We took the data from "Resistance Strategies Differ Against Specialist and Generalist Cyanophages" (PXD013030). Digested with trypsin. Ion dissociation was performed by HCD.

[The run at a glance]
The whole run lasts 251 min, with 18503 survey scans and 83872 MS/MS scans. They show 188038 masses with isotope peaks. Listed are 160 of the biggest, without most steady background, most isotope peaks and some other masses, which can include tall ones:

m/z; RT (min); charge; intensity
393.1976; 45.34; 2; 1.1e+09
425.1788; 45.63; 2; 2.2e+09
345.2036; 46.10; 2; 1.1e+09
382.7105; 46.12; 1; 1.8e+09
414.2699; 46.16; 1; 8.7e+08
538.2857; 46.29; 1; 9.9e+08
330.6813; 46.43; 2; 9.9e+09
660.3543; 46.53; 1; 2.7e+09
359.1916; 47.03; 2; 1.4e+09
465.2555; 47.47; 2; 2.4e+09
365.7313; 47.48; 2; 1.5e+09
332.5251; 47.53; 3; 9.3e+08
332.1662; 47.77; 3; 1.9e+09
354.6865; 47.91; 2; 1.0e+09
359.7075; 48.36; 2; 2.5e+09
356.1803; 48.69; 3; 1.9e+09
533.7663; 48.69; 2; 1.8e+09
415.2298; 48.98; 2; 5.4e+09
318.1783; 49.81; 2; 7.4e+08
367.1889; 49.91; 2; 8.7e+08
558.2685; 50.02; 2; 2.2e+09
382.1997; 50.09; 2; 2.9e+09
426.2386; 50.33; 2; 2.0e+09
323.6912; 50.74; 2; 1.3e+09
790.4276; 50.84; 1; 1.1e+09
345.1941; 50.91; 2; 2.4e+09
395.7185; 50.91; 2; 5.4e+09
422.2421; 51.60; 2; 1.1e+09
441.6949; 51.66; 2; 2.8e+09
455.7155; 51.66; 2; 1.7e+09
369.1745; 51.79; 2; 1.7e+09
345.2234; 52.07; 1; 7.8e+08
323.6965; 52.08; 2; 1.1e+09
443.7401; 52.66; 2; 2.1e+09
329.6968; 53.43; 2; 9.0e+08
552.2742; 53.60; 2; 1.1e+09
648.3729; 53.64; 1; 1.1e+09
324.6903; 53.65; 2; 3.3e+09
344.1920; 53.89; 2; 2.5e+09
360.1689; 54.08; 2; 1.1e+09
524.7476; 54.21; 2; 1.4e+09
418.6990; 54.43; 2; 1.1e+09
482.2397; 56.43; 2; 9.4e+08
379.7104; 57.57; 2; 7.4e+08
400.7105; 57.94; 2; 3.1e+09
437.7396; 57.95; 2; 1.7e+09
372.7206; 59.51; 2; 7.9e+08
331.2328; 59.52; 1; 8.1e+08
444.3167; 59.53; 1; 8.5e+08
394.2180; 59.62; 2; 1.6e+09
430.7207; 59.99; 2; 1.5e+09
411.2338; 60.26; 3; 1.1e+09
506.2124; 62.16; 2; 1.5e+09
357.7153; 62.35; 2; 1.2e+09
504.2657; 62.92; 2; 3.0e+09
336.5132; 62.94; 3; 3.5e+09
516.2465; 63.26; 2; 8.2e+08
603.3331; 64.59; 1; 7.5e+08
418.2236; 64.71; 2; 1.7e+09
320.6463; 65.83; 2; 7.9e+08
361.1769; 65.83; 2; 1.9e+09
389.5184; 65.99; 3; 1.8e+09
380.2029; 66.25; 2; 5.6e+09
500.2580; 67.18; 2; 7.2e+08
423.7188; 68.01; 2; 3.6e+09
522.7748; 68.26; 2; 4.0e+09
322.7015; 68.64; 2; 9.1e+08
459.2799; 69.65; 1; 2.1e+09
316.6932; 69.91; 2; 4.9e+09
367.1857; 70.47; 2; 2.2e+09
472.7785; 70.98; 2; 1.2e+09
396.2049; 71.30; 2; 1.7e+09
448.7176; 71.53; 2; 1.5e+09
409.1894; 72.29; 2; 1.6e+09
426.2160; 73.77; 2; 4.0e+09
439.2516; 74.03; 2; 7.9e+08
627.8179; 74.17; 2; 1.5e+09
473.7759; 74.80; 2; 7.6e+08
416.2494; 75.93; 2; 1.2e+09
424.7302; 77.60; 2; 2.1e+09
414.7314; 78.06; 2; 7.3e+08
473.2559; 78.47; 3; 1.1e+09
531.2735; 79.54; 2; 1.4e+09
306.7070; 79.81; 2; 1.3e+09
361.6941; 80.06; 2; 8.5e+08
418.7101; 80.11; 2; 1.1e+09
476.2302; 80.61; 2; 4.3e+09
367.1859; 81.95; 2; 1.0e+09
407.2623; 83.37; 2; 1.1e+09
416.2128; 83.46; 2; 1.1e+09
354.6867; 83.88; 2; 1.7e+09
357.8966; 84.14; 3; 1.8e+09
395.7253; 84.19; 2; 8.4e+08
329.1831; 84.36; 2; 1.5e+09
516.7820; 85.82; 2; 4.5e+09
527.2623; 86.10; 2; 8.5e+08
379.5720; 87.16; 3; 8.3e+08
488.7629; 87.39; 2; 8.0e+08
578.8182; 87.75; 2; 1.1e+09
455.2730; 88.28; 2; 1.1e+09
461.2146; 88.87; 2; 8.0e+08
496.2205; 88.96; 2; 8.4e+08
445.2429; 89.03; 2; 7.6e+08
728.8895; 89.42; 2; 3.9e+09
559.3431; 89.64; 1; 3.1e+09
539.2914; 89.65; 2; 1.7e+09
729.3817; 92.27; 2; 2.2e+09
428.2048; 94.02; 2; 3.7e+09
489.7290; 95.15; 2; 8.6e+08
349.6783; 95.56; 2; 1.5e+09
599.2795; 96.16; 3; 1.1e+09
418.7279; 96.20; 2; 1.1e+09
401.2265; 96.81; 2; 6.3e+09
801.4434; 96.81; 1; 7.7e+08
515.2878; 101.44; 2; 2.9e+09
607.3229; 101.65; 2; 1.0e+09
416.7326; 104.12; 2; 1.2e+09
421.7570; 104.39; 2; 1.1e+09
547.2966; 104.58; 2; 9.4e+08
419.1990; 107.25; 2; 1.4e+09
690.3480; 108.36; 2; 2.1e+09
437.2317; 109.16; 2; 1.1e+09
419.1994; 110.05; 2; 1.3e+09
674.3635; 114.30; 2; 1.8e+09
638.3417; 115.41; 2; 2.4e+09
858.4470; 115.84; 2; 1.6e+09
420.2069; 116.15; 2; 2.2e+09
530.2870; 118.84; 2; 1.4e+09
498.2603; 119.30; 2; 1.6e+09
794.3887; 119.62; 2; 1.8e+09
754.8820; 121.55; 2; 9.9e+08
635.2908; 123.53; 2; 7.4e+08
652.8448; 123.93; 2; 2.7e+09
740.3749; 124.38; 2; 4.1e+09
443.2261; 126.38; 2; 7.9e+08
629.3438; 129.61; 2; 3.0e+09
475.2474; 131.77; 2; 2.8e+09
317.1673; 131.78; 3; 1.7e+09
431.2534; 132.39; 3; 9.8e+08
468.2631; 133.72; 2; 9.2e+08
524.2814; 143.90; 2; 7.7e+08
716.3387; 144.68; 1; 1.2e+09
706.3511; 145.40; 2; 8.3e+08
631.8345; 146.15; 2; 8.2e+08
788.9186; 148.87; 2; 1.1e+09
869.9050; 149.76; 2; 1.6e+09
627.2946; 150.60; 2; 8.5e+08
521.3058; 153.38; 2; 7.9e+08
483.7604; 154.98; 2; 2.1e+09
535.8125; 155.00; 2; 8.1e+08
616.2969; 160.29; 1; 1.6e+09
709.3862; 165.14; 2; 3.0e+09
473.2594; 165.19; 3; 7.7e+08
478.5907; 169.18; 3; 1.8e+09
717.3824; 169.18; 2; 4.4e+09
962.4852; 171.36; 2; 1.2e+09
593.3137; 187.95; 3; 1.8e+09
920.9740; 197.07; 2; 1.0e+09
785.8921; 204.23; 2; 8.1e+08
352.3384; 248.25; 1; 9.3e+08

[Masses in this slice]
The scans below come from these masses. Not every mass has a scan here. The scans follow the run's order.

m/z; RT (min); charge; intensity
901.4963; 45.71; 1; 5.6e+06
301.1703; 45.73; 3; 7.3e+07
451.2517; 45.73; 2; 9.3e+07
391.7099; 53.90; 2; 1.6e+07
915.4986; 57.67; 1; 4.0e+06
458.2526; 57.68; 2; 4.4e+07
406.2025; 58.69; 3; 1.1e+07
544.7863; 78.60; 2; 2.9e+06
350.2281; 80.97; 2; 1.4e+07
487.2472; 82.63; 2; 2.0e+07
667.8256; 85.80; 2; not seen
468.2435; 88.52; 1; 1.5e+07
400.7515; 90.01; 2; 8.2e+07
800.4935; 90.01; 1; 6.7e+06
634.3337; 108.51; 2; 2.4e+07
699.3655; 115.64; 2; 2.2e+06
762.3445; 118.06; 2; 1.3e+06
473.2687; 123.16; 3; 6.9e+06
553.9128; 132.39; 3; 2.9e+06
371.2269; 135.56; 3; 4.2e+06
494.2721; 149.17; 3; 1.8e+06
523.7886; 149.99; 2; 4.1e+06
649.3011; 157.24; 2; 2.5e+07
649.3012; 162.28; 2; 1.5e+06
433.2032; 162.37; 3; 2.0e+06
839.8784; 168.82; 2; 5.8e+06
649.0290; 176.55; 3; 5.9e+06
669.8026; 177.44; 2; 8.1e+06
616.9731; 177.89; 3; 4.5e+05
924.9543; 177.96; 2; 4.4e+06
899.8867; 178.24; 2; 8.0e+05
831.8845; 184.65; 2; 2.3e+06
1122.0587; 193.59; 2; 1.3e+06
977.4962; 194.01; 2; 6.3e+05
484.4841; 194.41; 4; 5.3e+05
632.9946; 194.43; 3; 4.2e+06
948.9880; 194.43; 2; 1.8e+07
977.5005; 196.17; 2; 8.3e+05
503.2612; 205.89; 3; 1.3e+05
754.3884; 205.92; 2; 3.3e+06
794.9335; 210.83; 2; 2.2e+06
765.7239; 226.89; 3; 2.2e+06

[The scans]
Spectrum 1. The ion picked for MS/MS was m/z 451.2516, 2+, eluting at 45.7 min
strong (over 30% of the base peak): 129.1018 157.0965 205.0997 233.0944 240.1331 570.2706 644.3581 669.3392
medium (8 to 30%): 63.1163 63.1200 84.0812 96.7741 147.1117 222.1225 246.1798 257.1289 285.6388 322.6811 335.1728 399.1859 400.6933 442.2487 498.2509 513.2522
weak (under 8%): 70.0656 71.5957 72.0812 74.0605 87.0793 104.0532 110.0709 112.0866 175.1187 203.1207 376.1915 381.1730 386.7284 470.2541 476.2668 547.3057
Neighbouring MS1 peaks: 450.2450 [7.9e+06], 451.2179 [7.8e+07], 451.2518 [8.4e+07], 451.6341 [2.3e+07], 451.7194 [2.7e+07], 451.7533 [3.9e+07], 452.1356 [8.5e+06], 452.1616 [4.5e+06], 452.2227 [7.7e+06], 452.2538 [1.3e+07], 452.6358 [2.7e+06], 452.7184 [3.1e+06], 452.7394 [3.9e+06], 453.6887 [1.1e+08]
Assignment: EKPATEVK
Posterior probability: 0.99
Alternative assignments: none
Explained peaks: imm. P at 70.0656 | imm. V at 72.0812 | imm. T at 74.0605 | imm. K-NH3 at 84.0812 | y1-H2O at 129.1018 | y1 at 147.1117 | b2-H2O at 240.1331 | y2 at 246.1798 | y6 2+ at 322.6811 | y7 2+ at 386.7284 | internal PATE at 399.1859 | precursor-H2O 2+ at 442.2487 | y4 at 476.2668 | internal PATEV at 498.2509 | y5 at 547.3057 | y6 at 644.3581
Probable second peptide in the scan: TMVGHNSR, charge 2, m/z 451.22; its peaks: y1 at 175.1187 | b2 at 233.0944 | y3 at 376.1915 | y4 at 513.2522 | y5 at 570.2706 | y6 at 669.3392

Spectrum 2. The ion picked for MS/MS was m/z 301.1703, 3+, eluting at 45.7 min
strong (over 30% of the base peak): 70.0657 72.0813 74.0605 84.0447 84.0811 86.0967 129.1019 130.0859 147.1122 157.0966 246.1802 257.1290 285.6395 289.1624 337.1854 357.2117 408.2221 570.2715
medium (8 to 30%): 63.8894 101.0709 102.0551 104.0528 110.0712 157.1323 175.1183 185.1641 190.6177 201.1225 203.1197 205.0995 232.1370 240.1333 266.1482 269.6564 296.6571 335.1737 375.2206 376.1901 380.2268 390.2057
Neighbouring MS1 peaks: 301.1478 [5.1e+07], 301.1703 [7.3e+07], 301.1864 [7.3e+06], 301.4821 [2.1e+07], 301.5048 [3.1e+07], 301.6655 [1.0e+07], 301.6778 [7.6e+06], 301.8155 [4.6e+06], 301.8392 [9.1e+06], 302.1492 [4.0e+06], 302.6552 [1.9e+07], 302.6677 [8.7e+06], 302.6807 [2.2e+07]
Assignment: EKPATEVK
Posterior probability: 0.90
Alternative assignments: none
Explained peaks: imm. P at 70.0657 | imm. V at 72.0813 | y1 2+ at 74.0605 | imm. E-H2O at 84.0447 | imm. K-NH3 at 84.0811 | a1 at 102.0551 | y1-H2O at 129.1019 | y1-NH3 at 130.0859 | y1 at 147.1122 | b2-H2O at 240.1333 | y2 at 246.1802 | b3-H2O at 337.1854 | y3-H2O at 357.2117 | y3 at 375.2206 | b4-H2O at 408.2221

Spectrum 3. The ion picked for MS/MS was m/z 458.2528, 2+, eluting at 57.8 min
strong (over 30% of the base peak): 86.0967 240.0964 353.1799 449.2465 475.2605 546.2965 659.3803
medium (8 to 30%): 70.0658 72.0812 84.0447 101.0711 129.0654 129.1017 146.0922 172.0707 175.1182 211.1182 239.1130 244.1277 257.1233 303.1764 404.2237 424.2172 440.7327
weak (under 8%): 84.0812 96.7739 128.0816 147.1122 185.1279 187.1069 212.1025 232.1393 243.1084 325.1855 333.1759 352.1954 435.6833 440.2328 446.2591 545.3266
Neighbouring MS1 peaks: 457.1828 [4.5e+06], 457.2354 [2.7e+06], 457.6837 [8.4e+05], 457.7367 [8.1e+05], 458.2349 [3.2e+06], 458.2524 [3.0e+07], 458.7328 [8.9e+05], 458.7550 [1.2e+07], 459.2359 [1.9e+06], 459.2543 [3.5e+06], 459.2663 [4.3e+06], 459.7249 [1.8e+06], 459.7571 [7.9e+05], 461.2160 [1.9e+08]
Assignment: QQLAATAGR
Posterior probability: 0.99
Alternative assignments: none
Explained peaks: imm. Q-NH3 at 84.0447 | imm. L/I at 86.0967 | a1 at 101.0711 | internal AG at 129.0654 | y1 at 175.1182 | internal LA at 185.1279 | y2 at 232.1393 | b2-H2O at 239.1130 | b2-NH3 at 240.0964 | internal AAT at 244.1277 | b2 at 257.1233 | y3 at 303.1764 | b3-H2O at 352.1954 | b3-NH3 at 353.1799 | y4 at 404.2237 | b4-NH3 at 424.2172 | precursor-H2O 2+ at 449.2465 | y5 at 475.2605 | y6 at 546.2965 | y7 at 659.3803

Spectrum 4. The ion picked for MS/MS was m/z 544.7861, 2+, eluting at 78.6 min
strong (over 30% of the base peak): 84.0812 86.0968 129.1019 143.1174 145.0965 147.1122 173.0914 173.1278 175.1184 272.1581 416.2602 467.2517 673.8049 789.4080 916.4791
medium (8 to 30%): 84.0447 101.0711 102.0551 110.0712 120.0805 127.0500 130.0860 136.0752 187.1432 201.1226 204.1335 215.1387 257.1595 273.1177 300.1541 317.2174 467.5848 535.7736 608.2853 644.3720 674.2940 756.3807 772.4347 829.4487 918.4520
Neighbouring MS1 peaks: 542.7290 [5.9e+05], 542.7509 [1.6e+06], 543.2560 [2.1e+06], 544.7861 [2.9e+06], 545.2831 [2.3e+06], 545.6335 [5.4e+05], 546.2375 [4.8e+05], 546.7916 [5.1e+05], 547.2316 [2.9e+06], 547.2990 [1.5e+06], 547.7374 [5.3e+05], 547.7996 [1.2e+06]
Assignment: TASGGAVEGIAR
Posterior probability: 0.99
Alternative assignments: none
Explained peaks: imm. E-H2O at 84.0447 | imm. L/I at 86.0968 | imm. E at 102.0551 | a2 at 145.0965 | b2 at 173.0914 | y1 at 175.1184 | internal ASGG at 273.1177 | internal AVE at 300.1541 | y4 at 416.2602 | y6 at 644.3720 | y8 at 772.4347 | y9 at 829.4487 | y10 at 916.4791

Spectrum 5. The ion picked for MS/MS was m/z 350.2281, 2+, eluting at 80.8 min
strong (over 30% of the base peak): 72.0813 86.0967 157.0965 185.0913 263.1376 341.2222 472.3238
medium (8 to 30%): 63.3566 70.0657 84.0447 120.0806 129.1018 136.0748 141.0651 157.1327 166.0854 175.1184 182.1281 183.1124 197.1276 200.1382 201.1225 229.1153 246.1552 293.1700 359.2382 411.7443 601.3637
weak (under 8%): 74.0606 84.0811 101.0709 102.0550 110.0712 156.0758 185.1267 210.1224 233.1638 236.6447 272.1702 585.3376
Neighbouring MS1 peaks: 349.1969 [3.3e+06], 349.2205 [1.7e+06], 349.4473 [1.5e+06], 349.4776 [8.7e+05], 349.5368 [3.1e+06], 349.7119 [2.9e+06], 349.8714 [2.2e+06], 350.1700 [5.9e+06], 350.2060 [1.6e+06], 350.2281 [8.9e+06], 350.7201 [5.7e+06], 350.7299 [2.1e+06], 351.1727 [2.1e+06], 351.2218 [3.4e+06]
Assignment: GVALALR
Posterior probability: 0.85
Alternative assignments: none
Explained peaks: imm. V at 72.0813 | imm. L/I at 86.0967 | a2 at 129.1018 | b2 at 157.0965 | internal AL-CO at 157.1327 | y1 at 175.1184 | internal AL at 185.1267 | a3 at 200.1382 | b3-H2O at 210.1224 | b4 at 341.2222 | y3 at 359.2382 | y4 at 472.3238

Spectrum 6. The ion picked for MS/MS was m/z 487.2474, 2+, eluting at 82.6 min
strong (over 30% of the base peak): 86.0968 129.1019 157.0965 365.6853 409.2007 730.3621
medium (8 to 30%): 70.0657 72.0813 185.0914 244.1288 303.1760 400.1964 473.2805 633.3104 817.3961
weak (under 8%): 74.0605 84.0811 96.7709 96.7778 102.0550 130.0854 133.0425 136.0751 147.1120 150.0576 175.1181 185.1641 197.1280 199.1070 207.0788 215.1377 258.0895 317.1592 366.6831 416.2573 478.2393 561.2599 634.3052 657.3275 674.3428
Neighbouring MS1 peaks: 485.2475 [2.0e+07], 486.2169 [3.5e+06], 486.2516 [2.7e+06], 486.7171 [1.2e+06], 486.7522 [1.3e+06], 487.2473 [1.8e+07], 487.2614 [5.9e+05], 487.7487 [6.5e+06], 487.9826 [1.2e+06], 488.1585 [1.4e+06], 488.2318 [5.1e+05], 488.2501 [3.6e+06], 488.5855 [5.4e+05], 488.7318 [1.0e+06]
Assignment: GVSPC(cam)GLGAR
Posterior probability: 0.99
Alternative assignments: none
Explained peaks: imm. P at 70.0657 | imm. V at 72.0813 | imm. L/I at 86.0968 | a2 at 129.1019 | imm. C(cam) at 133.0425 | b2 at 157.0965 | y1 at 175.1181 | internal SP at 185.0914 | b3 at 244.1288 | internal PC(cam) at 258.0895 | y3 at 303.1760 | y6 2+ at 317.1592 | y7 2+ at 365.6853 | y8-H2O 2+ at 400.1964 | y8 2+ at 409.2007 | y4 at 416.2573 | y5 at 473.2805 | precursor-H2O 2+ at 478.2393 | y6 at 633.3104 | y7 at 730.3621 | y8 at 817.3961

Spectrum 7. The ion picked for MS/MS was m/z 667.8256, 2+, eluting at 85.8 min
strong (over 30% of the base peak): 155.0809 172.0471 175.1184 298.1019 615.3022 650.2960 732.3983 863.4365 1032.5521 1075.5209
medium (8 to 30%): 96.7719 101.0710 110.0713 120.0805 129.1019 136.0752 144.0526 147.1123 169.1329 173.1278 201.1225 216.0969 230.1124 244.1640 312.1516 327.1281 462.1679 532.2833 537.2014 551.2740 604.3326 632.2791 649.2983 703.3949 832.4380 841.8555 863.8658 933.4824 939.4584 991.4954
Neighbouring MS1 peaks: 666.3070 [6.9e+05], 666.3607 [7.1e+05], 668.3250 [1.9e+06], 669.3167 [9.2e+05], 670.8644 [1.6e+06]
Assignment: TNQQMSLAQASR
Posterior probability: 0.99
Alternative assignments: none
Explained peaks: imm. Q at 101.0710 | y1 at 175.1184 | b2 at 216.0969 | b3-NH3 at 327.1281 | y5 at 532.2833 | y10-H2O 2+ at 551.2740 | y7 at 732.3983 | y8 at 863.4365 | y9 at 991.4954

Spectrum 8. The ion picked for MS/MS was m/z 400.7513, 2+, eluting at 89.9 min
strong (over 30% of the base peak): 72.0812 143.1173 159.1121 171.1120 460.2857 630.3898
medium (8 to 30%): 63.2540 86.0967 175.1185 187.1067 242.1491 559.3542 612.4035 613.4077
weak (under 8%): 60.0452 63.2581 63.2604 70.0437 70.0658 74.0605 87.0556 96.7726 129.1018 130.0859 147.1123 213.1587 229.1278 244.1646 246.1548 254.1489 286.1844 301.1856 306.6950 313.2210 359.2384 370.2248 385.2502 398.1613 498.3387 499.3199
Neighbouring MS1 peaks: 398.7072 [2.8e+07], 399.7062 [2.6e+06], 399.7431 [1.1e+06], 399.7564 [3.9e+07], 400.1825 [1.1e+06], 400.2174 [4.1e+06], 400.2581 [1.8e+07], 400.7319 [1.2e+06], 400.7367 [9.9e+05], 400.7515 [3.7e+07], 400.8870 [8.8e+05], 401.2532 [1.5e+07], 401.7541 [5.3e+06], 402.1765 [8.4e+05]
Assignment: AVAVTLAR
Posterior probability: 0.99
Alternative assignments: none
Explained peaks: imm. V at 72.0812 | imm. T at 74.0605 | imm. L/I at 86.0967 | a2 at 143.1173 | b2 at 171.1120 | y1 at 175.1185 | y2-NH3 at 229.1278 | b3 at 242.1491 | y2 at 246.1548 | y6-H2O 2+ at 306.6950 | y3 at 359.2384 | y4 at 460.2857 | y5 at 559.3542 | y6 at 630.3898

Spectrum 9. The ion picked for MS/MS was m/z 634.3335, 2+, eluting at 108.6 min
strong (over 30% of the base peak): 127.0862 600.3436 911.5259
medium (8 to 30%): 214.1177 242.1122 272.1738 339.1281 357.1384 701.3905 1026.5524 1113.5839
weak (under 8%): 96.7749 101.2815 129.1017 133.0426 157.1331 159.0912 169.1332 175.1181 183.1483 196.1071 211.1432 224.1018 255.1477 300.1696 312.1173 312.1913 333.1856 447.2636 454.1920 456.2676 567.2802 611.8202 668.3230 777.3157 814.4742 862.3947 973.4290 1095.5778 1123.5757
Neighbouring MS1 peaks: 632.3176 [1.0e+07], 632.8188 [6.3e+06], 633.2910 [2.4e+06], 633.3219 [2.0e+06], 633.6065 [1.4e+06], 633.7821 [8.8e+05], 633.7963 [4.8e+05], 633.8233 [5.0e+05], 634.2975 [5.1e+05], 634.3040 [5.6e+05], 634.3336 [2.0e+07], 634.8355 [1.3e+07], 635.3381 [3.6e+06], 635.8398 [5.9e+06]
Assignment: (cam)-PSDPLTPAVSAR
Posterior probability: 0.75
Alternative assignments: none
Explained peaks: a1 at 127.0862 | y1 at 175.1181 | internal PL-CO at 183.1483 | internal PL at 211.1432 | a2 at 214.1177 | b2-H2O at 224.1018 | b2 at 242.1122 | internal PLT at 312.1913 | y3 at 333.1856 | b3-H2O at 339.1281 | b3 at 357.1384 | y9-H2O 2+ at 447.2636 | b4 at 454.1920 | y9 2+ at 456.2676 | b5 at 567.2802 | y6 at 600.3436 | b6 at 668.3230 | y7 at 701.3905 | y8 at 814.4742 | y9 at 911.5259 | y10 at 1026.5524 | y11-H2O at 1095.5778 | y11 at 1113.5839

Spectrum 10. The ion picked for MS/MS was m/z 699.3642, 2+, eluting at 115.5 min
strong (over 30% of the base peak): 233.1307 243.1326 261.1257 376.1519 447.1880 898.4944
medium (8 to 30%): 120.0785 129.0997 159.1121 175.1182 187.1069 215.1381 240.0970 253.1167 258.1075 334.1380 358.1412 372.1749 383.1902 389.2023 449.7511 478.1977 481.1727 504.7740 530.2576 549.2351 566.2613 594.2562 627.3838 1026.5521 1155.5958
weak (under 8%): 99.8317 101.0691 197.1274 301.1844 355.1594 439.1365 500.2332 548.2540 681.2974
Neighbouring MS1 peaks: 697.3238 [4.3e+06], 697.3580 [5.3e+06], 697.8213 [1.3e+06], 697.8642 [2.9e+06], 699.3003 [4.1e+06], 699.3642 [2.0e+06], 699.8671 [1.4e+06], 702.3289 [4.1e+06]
Assignment: IEEQPSSPELIR
Posterior probability: 0.90
Alternative assignments: none
Explained peaks: imm. Q at 101.0691 | y1 at 175.1182 | a2 at 215.1381 | b2 at 243.1326 | internal EQP at 355.1594 | b3 at 372.1749 | y8 2+ at 449.7511 | b4 at 500.2332 | y9-H2O 2+ at 504.7740 | y5 at 627.3838 | y8 at 898.4944 | y9 at 1026.5521 | y10 at 1155.5958

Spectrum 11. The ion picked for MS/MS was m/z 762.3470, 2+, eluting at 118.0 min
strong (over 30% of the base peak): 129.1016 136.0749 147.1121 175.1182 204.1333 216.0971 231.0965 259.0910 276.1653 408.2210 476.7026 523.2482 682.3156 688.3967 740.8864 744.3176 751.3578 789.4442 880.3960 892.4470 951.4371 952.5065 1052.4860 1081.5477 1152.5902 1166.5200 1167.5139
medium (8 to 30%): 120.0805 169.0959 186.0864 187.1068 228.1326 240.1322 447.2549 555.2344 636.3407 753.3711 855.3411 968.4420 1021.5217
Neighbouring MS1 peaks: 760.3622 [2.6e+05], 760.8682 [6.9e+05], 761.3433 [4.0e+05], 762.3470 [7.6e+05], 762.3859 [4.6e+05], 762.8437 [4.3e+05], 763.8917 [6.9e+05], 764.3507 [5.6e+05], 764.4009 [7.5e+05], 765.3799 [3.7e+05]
Assignment: LNEDC(cam)PIGYADTR
Posterior probability: 0.90
Alternative assignments: none
Explained peaks: imm. Y at 136.0749 | y1 at 175.1182 | b2 at 228.1326 | y2 at 276.1653 | y6 at 682.3156 | y8 at 892.4470 | y9 at 1052.4860 | y10 at 1167.5139

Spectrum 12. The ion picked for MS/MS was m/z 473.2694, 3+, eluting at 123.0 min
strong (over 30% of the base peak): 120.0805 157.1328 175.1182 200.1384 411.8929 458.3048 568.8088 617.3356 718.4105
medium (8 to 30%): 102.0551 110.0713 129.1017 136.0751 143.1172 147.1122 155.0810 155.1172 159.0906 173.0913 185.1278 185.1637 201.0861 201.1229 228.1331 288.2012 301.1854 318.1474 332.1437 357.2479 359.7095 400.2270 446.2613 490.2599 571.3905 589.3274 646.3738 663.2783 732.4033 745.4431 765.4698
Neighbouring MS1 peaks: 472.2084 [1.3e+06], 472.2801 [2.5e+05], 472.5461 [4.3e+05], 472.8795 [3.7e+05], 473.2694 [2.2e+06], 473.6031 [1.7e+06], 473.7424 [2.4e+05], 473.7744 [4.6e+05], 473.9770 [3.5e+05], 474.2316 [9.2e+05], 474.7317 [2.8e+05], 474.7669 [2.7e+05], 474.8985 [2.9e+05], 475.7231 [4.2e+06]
Assignment: LAPGDQAGHIGILR
Posterior probability: 0.99
Alternative assignments: none
Explained peaks: imm. H at 110.0713 | a2 at 157.1328 | y1 at 175.1182 | b2 at 185.1278 | y2 at 288.2012 | y12 3+ at 411.8929 | y4 at 458.3048 | y11 2+ at 568.8088 | y5 at 571.3905 | y12 2+ at 617.3356 | y7 at 765.4698

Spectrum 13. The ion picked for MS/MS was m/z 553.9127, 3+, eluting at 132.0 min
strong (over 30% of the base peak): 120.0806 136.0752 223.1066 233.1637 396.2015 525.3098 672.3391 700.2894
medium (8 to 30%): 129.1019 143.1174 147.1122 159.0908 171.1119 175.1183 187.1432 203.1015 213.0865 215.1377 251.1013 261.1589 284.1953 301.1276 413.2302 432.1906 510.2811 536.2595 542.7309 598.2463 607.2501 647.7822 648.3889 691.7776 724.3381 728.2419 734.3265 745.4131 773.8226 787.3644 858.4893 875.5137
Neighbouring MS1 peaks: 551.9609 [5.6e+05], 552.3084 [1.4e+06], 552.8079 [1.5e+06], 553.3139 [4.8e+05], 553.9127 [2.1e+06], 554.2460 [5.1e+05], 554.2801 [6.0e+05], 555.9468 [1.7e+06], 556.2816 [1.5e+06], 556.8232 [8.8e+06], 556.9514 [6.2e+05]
Assignment: LFWEC(cam)HDPTQGNR
Posterior probability: 0.99
Alternative assignments: none
Explained peaks: imm. F at 120.0806 | imm. W at 159.0908 | y1 at 175.1183 | a2 at 233.1637 | b2 at 261.1589 | y9 2+ at 542.7309 | y10-H2O 2+ at 598.2463 | y10 2+ at 607.2501 | y6 at 672.3391 | y11-NH3 2+ at 691.7776 | y11 2+ at 700.2894 | y12 2+ at 773.8226 | y7 at 787.3644

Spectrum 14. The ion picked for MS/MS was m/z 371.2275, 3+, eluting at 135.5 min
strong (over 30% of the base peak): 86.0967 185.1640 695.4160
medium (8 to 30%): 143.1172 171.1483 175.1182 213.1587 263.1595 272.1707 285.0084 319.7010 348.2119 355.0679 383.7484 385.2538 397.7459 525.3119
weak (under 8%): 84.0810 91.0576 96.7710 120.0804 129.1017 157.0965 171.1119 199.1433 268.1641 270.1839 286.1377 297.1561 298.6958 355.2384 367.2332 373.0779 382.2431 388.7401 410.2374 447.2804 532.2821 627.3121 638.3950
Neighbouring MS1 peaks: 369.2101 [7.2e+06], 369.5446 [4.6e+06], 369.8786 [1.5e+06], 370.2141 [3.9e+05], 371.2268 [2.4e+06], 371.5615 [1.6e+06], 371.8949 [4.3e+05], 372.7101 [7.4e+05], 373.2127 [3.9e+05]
Assignment: (cam)-LVVGLGMLPR
Posterior probability: 0.25
Alternative assignments: LVVGLGM(cam)LPR, 0.25
Positional isomers that this scan does not fully resolve.
Explained peaks for the leading candidate: imm. L/I at 86.0967 | a1 at 143.1172 | b1 at 171.1119 | y1 at 175.1182 | y2 at 272.1707 | y3 at 385.2538

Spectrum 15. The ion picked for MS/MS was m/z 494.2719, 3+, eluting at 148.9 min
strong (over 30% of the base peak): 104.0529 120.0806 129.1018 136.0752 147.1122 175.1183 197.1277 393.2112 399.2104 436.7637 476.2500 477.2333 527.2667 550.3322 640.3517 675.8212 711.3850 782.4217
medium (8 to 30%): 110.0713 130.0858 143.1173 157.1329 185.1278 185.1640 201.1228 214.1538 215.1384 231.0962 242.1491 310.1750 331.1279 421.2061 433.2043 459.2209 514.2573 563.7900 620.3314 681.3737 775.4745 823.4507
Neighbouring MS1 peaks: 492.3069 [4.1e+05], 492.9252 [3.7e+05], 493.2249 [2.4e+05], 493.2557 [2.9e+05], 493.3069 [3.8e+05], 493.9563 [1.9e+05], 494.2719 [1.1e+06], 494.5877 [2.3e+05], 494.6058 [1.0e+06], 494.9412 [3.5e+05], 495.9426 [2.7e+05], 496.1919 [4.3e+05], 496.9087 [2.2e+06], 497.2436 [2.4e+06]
Assignment: QLLVNMAAIQSHR
Posterior probability: 0.99
Alternative assignments: none
Explained peaks: imm. M at 104.0529 | imm. H at 110.0713 | y1 at 175.1183 | a2 at 214.1538 | b2 at 242.1491 | y3 at 399.2104 | y9 2+ at 514.2573 | y4 at 527.2667 | b5-H2O at 550.3322 | y10 2+ at 563.7900 | y11 2+ at 620.3314 | y5 at 640.3517 | b6-H2O at 681.3737 | y6 at 711.3850 | y7 at 782.4217 | b8-H2O at 823.4507

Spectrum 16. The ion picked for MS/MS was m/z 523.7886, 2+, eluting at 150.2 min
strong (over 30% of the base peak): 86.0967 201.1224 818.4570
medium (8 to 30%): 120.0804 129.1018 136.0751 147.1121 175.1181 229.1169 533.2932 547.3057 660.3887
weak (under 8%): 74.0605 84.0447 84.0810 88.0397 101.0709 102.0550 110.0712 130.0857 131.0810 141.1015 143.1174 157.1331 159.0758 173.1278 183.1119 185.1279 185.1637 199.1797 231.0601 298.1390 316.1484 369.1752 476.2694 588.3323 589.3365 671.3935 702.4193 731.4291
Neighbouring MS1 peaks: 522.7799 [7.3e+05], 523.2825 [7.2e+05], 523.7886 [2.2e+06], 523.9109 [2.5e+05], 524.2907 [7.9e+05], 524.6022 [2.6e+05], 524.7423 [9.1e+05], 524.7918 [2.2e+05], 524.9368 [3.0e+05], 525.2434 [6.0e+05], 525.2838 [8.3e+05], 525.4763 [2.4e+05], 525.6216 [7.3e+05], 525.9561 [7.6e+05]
Assignment: DISALASIEK
Posterior probability: 0.99
Alternative assignments: none
Explained peaks: imm. E-H2O at 84.0447 | imm. K-NH3 at 84.0810 | imm. L/I at 86.0967 | a1 at 88.0397 | imm. E at 102.0550 | y1-H2O at 129.1018 | y1-NH3 at 130.0857 | internal SA-CO at 131.0810 | y1 at 147.1121 | internal AL-CO at 157.1331 | internal SA at 159.0758 | internal AL at 185.1279 | a2 at 201.1224 | b2 at 229.1169 | b3-H2O at 298.1390 | b3 at 316.1484 | b4-H2O at 369.1752 | y4 at 476.2694 | y5 at 547.3057 | y6 at 660.3887 | y7 at 731.4291 | y8 at 818.4570

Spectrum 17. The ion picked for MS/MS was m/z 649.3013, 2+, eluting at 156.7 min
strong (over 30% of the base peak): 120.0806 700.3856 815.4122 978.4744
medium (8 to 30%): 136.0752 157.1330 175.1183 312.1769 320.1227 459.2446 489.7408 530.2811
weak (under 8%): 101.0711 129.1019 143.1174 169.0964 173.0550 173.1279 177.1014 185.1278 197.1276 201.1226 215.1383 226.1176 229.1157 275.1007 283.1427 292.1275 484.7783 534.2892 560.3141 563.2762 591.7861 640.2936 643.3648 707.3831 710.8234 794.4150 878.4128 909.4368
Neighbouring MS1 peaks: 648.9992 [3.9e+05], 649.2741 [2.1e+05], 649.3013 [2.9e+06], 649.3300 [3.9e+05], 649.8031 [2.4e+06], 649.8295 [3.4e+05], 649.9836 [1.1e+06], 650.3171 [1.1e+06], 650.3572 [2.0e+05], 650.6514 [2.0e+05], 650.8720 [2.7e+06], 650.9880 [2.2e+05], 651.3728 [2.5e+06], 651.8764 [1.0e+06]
Assignment: DGFYDGLAFHR
Posterior probability: 0.99
Alternative assignments: none
Explained peaks: imm. F at 120.0806 | imm. Y at 136.0752 | internal LA-CO at 157.1330 | b2 at 173.0550 | y1 at 175.1183 | internal LA at 185.1278 | a3 at 292.1275 | y2 at 312.1769 | b3 at 320.1227 | y3 at 459.2446 | y8 2+ at 489.7408 | y4 at 530.2811 | y9 2+ at 563.2762 | y10 2+ at 591.7861 | precursor-H2O 2+ at 640.2936 | y5 at 643.3648 | y6 at 700.3856 | y7 at 815.4122 | y8 at 978.4744

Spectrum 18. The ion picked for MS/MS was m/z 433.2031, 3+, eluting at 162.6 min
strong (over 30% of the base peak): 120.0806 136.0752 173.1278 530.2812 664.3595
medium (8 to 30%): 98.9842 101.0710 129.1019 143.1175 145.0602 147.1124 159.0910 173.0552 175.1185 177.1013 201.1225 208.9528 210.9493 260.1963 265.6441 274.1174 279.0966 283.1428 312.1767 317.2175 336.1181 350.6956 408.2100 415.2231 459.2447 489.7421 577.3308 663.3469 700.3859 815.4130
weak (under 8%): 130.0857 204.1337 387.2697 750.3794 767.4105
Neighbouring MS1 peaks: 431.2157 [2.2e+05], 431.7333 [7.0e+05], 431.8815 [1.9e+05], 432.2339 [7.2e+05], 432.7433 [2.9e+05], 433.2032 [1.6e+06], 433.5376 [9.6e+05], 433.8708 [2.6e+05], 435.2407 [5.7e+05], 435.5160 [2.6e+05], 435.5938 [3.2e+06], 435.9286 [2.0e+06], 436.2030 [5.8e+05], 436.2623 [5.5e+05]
The same neutral mass as scan 17, in a different charge state, but 6 min later. Recurring here: scan 17's b2, y1, y2, y3, y4, y6, y7 and y8 2+.
Assignment: DGFYDGLAFHR
Posterior probability: 0.99
Alternative assignments: none
Explained peaks: imm. F at 120.0806 | imm. Y at 136.0752 | a2 at 145.0602 | b2 at 173.0552 | y1 at 175.1185 | y4 2+ at 265.6441 | internal YD at 279.0966 | y2 at 312.1767 | internal YDG at 336.1181 | y6 2+ at 350.6956 | y7 2+ at 408.2100 | y3 at 459.2447 | y8 2+ at 489.7421 | y4 at 530.2812 | y6 at 700.3859 | y7 at 815.4130

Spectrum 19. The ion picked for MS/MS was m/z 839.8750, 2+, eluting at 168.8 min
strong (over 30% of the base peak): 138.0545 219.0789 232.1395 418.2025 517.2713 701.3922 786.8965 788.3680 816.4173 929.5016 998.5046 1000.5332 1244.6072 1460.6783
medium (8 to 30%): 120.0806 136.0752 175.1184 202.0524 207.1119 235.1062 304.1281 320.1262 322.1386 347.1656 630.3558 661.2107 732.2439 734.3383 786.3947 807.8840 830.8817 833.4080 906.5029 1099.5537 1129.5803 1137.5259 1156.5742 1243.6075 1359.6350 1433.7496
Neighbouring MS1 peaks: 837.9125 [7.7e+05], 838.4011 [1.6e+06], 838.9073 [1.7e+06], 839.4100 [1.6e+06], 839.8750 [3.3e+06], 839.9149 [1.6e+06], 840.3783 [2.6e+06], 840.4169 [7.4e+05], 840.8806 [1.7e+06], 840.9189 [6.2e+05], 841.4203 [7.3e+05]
Assignment: AM(ox)TDDEALDALVADGR
Posterior probability: 0.90
Alternative assignments: none
Explained peaks: y1 at 175.1184 | b2 at 219.0789 | y2 at 232.1395 | b3 at 320.1262 | y3 at 347.1656 | y4 at 418.2025 | y5 at 517.2713 | y6 at 630.3558 | b6-H2O at 661.2107 | y7 at 701.3922 | b7-H2O at 732.2439 | precursor-CH4SO 2+ at 807.8840 | y8 at 816.4173 | precursor-H2O 2+ at 830.8817 | y9 at 929.5016 | y10 at 1000.5332 | y11 at 1129.5803 | y12 at 1244.6072 | y13 at 1359.6350 | y14 at 1460.6783

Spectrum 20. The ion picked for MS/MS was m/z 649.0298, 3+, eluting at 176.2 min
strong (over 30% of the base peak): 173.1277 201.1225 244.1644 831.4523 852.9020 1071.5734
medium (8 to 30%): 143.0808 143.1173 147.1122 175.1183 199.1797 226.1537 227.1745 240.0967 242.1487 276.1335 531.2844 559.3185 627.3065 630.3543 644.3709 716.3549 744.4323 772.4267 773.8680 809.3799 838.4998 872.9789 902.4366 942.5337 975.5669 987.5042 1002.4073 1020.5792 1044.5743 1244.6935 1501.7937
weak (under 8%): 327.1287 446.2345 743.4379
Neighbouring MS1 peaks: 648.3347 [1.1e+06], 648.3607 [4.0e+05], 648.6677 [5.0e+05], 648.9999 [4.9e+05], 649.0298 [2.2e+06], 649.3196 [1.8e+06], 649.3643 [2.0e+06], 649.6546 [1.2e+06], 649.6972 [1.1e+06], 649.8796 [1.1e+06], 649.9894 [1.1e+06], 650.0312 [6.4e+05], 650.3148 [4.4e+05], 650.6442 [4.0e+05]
Assignment: TVEQSLAQIHPLAVVDPK
Posterior probability: 0.90
Alternative assignments: none
Explained peaks: y1 at 147.1122 | a2 at 173.1277 | b2 at 201.1225 | y2-H2O at 226.1537 | internal QI at 242.1487 | y2 at 244.1644 | y12 2+ at 644.3709 | y14 2+ at 744.4323 | y8 at 838.4998 | y16 2+ at 872.9789 | y9 at 975.5669

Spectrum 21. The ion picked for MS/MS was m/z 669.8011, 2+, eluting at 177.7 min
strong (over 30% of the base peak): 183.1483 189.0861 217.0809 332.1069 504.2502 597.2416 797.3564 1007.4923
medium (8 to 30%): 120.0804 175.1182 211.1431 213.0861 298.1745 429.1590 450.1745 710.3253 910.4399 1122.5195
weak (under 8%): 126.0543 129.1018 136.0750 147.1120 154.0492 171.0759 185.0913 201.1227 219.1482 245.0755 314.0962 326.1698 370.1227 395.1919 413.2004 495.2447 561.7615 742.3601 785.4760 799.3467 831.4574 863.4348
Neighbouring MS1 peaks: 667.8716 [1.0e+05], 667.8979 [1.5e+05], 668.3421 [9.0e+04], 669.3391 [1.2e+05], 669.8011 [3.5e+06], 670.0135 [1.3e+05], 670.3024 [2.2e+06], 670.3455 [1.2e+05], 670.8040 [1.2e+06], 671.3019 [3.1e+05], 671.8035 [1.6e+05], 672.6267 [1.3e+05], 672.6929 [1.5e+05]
Assignment: SEDPISLFC(cam)DR
Posterior probability: 0.99
Alternative assignments: none
Explained peaks: imm. F at 120.0804 | y1 at 175.1182 | internal PI-CO at 183.1483 | internal DP-CO at 185.0913 | a2 at 189.0861 | internal IS at 201.1227 | internal PI at 211.1431 | internal DP at 213.0861 | b2 at 217.0809 | internal ED at 245.0755 | internal PIS at 298.1745 | b3-H2O at 314.0962 | internal DPI at 326.1698 | b3 at 332.1069 | internal DPIS at 413.2004 | b4 at 429.1590 | y3 at 450.1745 | y8-H2O 2+ at 495.2447 | y8 2+ at 504.2502 | y9 2+ at 561.7615 | y4 at 597.2416 | y5 at 710.3253 | b7 at 742.3601 | y6 at 797.3564 | y7 at 910.4399 | y8 at 1007.4923 | y9 at 1122.5195

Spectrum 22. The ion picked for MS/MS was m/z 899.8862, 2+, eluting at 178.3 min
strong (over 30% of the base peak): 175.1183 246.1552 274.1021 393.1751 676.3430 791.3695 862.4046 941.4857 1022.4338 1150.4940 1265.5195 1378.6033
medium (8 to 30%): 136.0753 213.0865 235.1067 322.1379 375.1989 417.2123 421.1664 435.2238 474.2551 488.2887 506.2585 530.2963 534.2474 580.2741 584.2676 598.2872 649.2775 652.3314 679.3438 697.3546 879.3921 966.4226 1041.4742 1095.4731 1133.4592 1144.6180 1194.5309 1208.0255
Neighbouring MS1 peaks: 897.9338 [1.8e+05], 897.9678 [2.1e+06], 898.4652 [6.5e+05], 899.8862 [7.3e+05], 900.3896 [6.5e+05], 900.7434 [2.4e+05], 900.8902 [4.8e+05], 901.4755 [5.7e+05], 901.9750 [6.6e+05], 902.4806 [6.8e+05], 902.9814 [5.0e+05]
Assignment: TGDFLDQC(cam)ADGMLEAR
Posterior probability: 0.99
Alternative assignments: none
Explained peaks: y1 at 175.1183 | y2 at 246.1552 | b3 at 274.1021 | y3 at 375.1989 | a4 at 393.1751 | b4 at 421.1664 | b6 at 649.2775 | y6 at 676.3430 | y7 at 791.3695 | y8 at 862.4046 | y9 at 1022.4338 | y10-NH3 at 1133.4592 | y10 at 1150.4940 | y11 at 1265.5195 | y12 at 1378.6033

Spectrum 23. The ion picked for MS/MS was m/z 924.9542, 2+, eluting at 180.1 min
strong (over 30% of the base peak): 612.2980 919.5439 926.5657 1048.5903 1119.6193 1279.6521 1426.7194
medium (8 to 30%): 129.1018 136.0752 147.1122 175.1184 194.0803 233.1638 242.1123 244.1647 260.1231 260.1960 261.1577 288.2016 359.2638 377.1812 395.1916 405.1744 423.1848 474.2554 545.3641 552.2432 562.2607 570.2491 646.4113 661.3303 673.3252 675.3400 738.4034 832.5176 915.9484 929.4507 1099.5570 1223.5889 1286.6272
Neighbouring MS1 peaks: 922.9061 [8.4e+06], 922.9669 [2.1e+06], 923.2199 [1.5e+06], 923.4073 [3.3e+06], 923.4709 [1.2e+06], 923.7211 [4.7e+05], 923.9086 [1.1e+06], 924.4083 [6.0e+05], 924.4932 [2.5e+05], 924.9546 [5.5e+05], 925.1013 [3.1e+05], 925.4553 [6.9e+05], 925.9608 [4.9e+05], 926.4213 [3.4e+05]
Assignment: TGTYFC(cam)AESSVTSVVLK
Posterior probability: 0.99
Alternative assignments: none
Explained peaks: y1-H2O at 129.1018 | imm. Y at 136.0752 | y1 at 147.1122 | b3-H2O at 242.1123 | b3 at 260.1231 | y2 at 260.1960 | y3 at 359.2638 | a4 at 395.1916 | b4-H2O at 405.1744 | b4 at 423.1848 | y5 at 545.3641 | b5-H2O at 552.2432 | b5 at 570.2491 | y6 at 646.4113 | y8 at 832.5176 | precursor-H2O 2+ at 915.9484 | y9 at 919.5439 | y10 at 1048.5903 | y11 at 1119.6193 | y12 at 1279.6521 | y13 at 1426.7194

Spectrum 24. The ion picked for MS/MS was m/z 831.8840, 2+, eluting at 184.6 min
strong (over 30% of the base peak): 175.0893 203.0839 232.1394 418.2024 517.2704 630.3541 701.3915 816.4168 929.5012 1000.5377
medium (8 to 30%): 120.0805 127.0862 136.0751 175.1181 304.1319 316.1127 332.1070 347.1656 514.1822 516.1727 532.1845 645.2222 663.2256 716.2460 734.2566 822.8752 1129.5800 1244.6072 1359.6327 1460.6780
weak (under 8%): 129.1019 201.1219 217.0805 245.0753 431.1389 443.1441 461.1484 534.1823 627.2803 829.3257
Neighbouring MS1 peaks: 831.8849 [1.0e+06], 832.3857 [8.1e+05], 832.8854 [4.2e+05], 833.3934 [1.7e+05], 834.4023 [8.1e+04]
Relative to scan 19, the neutral mass is about 15.98 Da lighter. Shared peaks include that scan's y7, y8, y9, y10, y11, y12, y13 and y14.
Assignment: AMTDDEALDALVADGR
Posterior probability: 0.99
Alternative assignments: none
Explained peaks: a2 at 175.0893 | y1 at 175.1181 | b2 at 203.0839 | internal TD at 217.0805 | y2 at 232.1394 | internal DE at 245.0753 | b3 at 304.1319 | internal DEA at 316.1127 | internal TDD at 332.1070 | y3 at 347.1656 | y4 at 418.2024 | internal DDEA at 431.1389 | internal TDDE at 461.1484 | b5-H2O at 516.1727 | y5 at 517.2704 | b5 at 534.1823 | y6 at 630.3541 | b6 at 663.2256 | y7 at 701.3915 | b7-H2O at 716.2460 | b7 at 734.2566 | y8 at 816.4168 | precursor-H2O 2+ at 822.8752 | y9 at 929.5012 | y10 at 1000.5377 | y11 at 1129.5800 | y12 at 1244.6072 | y13 at 1359.6327 | y14 at 1460.6780

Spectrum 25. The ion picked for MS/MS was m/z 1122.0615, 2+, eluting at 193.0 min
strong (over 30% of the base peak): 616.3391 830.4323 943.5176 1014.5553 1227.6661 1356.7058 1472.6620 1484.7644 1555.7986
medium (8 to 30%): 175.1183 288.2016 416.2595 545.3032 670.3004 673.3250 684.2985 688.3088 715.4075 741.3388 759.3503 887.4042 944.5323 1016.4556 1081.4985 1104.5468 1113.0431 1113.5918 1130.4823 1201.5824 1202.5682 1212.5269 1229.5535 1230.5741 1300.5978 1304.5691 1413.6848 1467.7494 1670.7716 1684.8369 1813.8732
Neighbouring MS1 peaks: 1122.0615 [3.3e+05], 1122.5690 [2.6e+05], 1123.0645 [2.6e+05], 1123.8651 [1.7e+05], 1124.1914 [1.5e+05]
Assignment: LGASTEEAQENVAIDVAEQIR
Posterior probability: 0.99
Alternative assignments: none
Explained peaks: y1 at 175.1183 | y2 at 288.2016 | y3 at 416.2595 | y4 at 545.3032 | y5 at 616.3391 | b7-H2O at 670.3004 | b7 at 688.3088 | y6 at 715.4075 | b8-H2O at 741.3388 | b8 at 759.3503 | y7 at 830.4323 | b9 at 887.4042 | y8 at 943.5176 | y9 at 1014.5553 | b10 at 1016.4556 | precursor-H2O 2+ at 1113.0431 | b11 at 1130.4823 | b12-NH3 at 1212.5269 | y11 at 1227.6661 | b12 at 1229.5535 | b13 at 1300.5978 | y12 at 1356.7058 | b14 at 1413.6848 | y13-NH3 at 1467.7494 | y13 at 1484.7644 | y14 at 1555.7986 | y15 at 1684.8369 | y16 at 1813.8732

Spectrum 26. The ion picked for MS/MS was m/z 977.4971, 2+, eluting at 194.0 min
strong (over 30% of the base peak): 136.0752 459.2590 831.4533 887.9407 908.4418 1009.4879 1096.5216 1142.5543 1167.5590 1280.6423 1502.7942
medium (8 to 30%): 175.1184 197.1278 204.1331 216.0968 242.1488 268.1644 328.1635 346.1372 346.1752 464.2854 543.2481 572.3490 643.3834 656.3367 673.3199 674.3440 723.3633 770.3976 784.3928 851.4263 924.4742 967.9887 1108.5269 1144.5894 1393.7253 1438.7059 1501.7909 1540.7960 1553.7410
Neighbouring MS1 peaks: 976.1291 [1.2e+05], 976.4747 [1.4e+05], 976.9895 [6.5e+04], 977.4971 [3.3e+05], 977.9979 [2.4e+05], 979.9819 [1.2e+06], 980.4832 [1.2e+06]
Assignment: unassigned

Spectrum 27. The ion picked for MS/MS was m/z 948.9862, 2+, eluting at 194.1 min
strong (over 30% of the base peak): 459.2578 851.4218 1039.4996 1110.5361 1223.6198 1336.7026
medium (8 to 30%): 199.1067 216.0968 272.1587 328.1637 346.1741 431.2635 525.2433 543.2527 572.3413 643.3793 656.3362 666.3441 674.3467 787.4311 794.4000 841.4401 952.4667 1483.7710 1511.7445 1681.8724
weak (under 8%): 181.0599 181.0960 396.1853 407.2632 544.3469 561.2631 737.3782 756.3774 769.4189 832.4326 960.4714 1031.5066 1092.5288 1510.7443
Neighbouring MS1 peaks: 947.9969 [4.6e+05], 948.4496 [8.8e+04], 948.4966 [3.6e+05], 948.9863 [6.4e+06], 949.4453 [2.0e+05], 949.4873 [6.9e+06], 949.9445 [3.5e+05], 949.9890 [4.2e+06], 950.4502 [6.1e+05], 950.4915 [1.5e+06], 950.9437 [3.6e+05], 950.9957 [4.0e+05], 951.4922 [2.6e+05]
Assignment: SQPTFLIASTGGAGSDFLK
Posterior probability: 0.99
Alternative assignments: none
Explained peaks: internal PT-H2O at 181.0960 | internal PT at 199.1067 | b2 at 216.0968 | internal IAS at 272.1587 | internal PTF-H2O at 328.1637 | internal PTF at 346.1741 | b4-H2O at 396.1853 | y3 at 407.2632 | internal PTFL at 459.2578 | b5-H2O at 543.2527 | b5 at 561.2631 | internal PTFLI at 572.3413 | internal PTFLIA at 643.3793 | b6-H2O at 656.3362 | y6 at 666.3441 | b6 at 674.3467 | y7 at 737.3782 | b7-H2O at 769.4189 | b7 at 787.4311 | y8 at 794.4000 | y17-H2O 2+ at 832.4326 | y17 2+ at 841.4401 | y9 at 851.4218 | y10 at 952.4667 | y11 at 1039.4996 | y12-H2O at 1092.5288 | y12 at 1110.5361 | y13 at 1223.6198 | y14 at 1336.7026 | y15 at 1483.7710 | y17 at 1681.8724

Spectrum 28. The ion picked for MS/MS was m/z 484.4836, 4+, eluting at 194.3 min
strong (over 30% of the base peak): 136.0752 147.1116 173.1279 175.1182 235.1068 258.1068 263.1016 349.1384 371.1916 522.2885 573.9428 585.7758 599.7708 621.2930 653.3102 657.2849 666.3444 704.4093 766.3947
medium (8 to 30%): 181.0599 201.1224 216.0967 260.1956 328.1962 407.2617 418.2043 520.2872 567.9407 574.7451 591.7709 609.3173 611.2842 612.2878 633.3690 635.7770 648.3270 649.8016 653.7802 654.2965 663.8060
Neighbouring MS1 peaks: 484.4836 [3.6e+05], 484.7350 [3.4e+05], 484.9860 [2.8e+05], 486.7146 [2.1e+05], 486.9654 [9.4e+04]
Assignment: no reliable match

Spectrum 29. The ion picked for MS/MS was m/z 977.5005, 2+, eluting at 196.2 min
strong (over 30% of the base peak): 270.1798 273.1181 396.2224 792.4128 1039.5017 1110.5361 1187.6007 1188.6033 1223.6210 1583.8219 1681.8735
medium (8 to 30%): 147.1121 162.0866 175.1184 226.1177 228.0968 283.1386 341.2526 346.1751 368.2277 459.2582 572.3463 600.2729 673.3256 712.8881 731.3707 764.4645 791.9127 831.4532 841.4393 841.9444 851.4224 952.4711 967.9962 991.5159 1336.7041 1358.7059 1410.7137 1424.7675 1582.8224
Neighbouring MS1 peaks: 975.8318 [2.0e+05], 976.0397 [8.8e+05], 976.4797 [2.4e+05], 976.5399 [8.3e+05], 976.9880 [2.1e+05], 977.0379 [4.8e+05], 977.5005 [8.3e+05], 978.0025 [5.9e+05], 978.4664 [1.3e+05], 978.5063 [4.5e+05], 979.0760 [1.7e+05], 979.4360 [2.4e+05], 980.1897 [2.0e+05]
Assignment: (cam)-SQPTFLIASTGGAGSDFLK
Posterior probability: 0.25
Alternative assignments: none
Explained peaks: y1 at 147.1121 | b2 at 273.1181 | internal PTF at 346.1751 | internal PTFL at 459.2582 | b5-H2O at 600.2729 | b6 at 731.3707 | y17 2+ at 841.4393 | y17 2+ iso1 at 841.9444 | y9 at 851.4224 | y10 at 952.4711 | y11 at 1039.5017 | y12 at 1110.5361 | y13 at 1223.6210 | y14 at 1336.7041 | y17 at 1681.8735

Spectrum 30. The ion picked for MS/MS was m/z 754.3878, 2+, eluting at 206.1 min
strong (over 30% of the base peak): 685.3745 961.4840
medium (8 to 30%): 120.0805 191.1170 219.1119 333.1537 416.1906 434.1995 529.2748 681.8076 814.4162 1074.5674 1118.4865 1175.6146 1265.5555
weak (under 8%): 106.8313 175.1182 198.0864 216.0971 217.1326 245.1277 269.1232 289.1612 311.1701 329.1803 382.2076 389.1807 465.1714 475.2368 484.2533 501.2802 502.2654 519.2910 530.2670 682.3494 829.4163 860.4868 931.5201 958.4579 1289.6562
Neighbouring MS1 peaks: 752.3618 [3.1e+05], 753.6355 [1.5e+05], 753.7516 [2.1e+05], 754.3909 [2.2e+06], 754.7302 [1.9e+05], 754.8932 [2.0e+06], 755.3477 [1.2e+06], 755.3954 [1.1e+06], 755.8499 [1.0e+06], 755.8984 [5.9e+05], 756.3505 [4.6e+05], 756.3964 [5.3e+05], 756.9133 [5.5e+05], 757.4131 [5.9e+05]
Assignment: FANTIFEPIWNR
Posterior probability: 0.99
Alternative assignments: none
Explained peaks: imm. F at 120.0805 | y1 at 175.1182 | a2 at 191.1170 | internal NT-H2O at 198.0864 | internal NT at 216.0971 | b2 at 219.1119 | y2 at 289.1612 | internal NTI-H2O at 311.1701 | internal NTI at 329.1803 | b3 at 333.1537 | b4-H2O at 416.1906 | b4 at 434.1995 | y3 at 475.2368 | b5-H2O at 529.2748 | y5 at 685.3745 | y6 at 814.4162 | y7 at 961.4840 | y8 at 1074.5674 | y9 at 1175.6146 | y10 at 1289.6562

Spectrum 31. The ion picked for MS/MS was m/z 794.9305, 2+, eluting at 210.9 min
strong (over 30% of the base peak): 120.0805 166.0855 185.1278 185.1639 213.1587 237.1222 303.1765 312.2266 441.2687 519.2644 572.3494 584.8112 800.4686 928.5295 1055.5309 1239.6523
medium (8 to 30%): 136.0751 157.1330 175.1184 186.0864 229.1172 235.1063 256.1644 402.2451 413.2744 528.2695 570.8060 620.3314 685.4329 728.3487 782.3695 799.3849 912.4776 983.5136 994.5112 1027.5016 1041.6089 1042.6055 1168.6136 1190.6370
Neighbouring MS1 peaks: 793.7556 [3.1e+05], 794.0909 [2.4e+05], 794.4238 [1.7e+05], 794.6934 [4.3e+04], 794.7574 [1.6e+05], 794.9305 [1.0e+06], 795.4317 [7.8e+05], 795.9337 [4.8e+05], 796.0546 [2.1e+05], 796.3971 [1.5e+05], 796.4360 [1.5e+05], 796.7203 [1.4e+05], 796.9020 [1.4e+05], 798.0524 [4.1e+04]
Assignment: VIVEPTSGNTGIALAF
Posterior probability: 0.99
Alternative assignments: none
Explained peaks: imm. F at 120.0805 | internal IA-CO at 157.1330 | y1 at 166.0855 | internal IA at 185.1278 | a2 at 185.1639 | b2 at 213.1587 | internal VE at 229.1172 | y2 at 237.1222 | internal ALA at 256.1644 | b3 at 312.2266 | a4 at 413.2744 | b4 at 441.2687 | b11 at 1055.5309 | b12 at 1168.6136 | b13 at 1239.6523

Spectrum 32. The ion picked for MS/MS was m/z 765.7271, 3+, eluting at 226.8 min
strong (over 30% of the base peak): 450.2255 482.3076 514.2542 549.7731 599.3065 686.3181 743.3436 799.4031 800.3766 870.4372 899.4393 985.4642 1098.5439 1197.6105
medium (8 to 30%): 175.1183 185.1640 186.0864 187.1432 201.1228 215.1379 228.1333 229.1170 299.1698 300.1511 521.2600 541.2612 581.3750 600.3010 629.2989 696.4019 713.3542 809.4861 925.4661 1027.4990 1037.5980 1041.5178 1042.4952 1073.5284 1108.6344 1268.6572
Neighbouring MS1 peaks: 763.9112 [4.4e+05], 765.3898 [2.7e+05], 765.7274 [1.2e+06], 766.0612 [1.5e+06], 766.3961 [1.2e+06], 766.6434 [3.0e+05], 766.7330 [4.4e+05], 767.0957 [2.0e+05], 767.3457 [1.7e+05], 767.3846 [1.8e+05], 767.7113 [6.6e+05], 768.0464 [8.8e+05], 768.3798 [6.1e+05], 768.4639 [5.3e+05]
Assignment: (cam)-KADIDAEVQAVIDAIGSSHGGGK
Posterior probability: 0.65
Alternative assignments: K(cam)ADIDAEVQAVIDAIGSSHGGGK, 0.10
Positional isomers that this scan does not fully resolve.
Explained peaks for the leading candidate: internal DI-CO at 201.1228 | internal VQ at 228.1333 | internal DI at 229.1170 | internal VQA at 299.1698 | b8 2+ at 450.2255 | b9 2+ at 514.2542 | b10-NH3 2+ at 541.2612 | b10 2+ at 549.7731 | b11 2+ at 599.3065 | b5 at 600.3010 | y7 at 629.2989 | y8 at 686.3181 | b13 2+ at 713.3542 | y9 at 799.4031 | b7 at 800.3766 | y10 at 870.4372 | b8 at 899.4393 | y11 at 985.4642 | b9 at 1027.4990 | b10 at 1098.5439 | b11 at 1197.6105 | y14 at 1268.6572

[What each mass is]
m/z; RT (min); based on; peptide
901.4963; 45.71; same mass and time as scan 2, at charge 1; EKPATEVK
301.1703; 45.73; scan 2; EKPATEVK
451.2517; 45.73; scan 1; EKPATEVK
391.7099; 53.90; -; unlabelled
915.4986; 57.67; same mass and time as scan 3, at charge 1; QQLAATAGR
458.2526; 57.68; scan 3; QQLAATAGR
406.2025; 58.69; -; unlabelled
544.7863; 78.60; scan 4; TASGGAVEGIAR
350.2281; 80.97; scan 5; GVALALR
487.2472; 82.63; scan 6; GVSPC(cam)GLGAR
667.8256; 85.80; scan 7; TNQQMSLAQASR
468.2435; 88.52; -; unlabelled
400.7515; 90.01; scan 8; AVAVTLAR
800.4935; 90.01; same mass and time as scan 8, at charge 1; AVAVTLAR
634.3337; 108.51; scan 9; (cam)-PSDPLTPAVSAR (uncertain)
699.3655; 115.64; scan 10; IEEQPSSPELIR
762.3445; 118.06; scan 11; LNEDC(cam)PIGYADTR
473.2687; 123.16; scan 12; LAPGDQAGHIGILR
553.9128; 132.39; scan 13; LFWEC(cam)HDPTQGNR
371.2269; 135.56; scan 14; (cam)-LVVGLGMLPR (only a guess)
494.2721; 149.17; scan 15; QLLVNMAAIQSHR
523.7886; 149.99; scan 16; DISALASIEK
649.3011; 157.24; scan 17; DGFYDGLAFHR
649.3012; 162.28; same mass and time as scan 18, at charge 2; DGFYDGLAFHR
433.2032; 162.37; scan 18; DGFYDGLAFHR
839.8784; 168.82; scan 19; AM(ox)TDDEALDALVADGR
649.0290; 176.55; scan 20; TVEQSLAQIHPLAVVDPK
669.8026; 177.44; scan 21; SEDPISLFC(cam)DR
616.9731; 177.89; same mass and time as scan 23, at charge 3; TGTYFC(cam)AESSVTSVVLK
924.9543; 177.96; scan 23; TGTYFC(cam)AESSVTSVVLK
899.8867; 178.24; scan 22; TGDFLDQC(cam)ADGMLEAR
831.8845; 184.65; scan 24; AMTDDEALDALVADGR
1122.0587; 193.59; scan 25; LGASTEEAQENVAIDVAEQIR
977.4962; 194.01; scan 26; unlabelled
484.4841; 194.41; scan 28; unlabelled
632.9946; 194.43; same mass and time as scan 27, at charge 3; SQPTFLIASTGGAGSDFLK
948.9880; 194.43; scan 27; SQPTFLIASTGGAGSDFLK
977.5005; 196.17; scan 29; (cam)-SQPTFLIASTGGAGSDFLK (only a guess)
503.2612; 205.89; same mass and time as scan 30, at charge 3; FANTIFEPIWNR
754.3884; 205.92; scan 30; FANTIFEPIWNR
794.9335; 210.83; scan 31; VIVEPTSGNTGIALAF
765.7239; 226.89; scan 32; (cam)-KADIDAEVQAVIDAIGSSHGGGK (uncertain)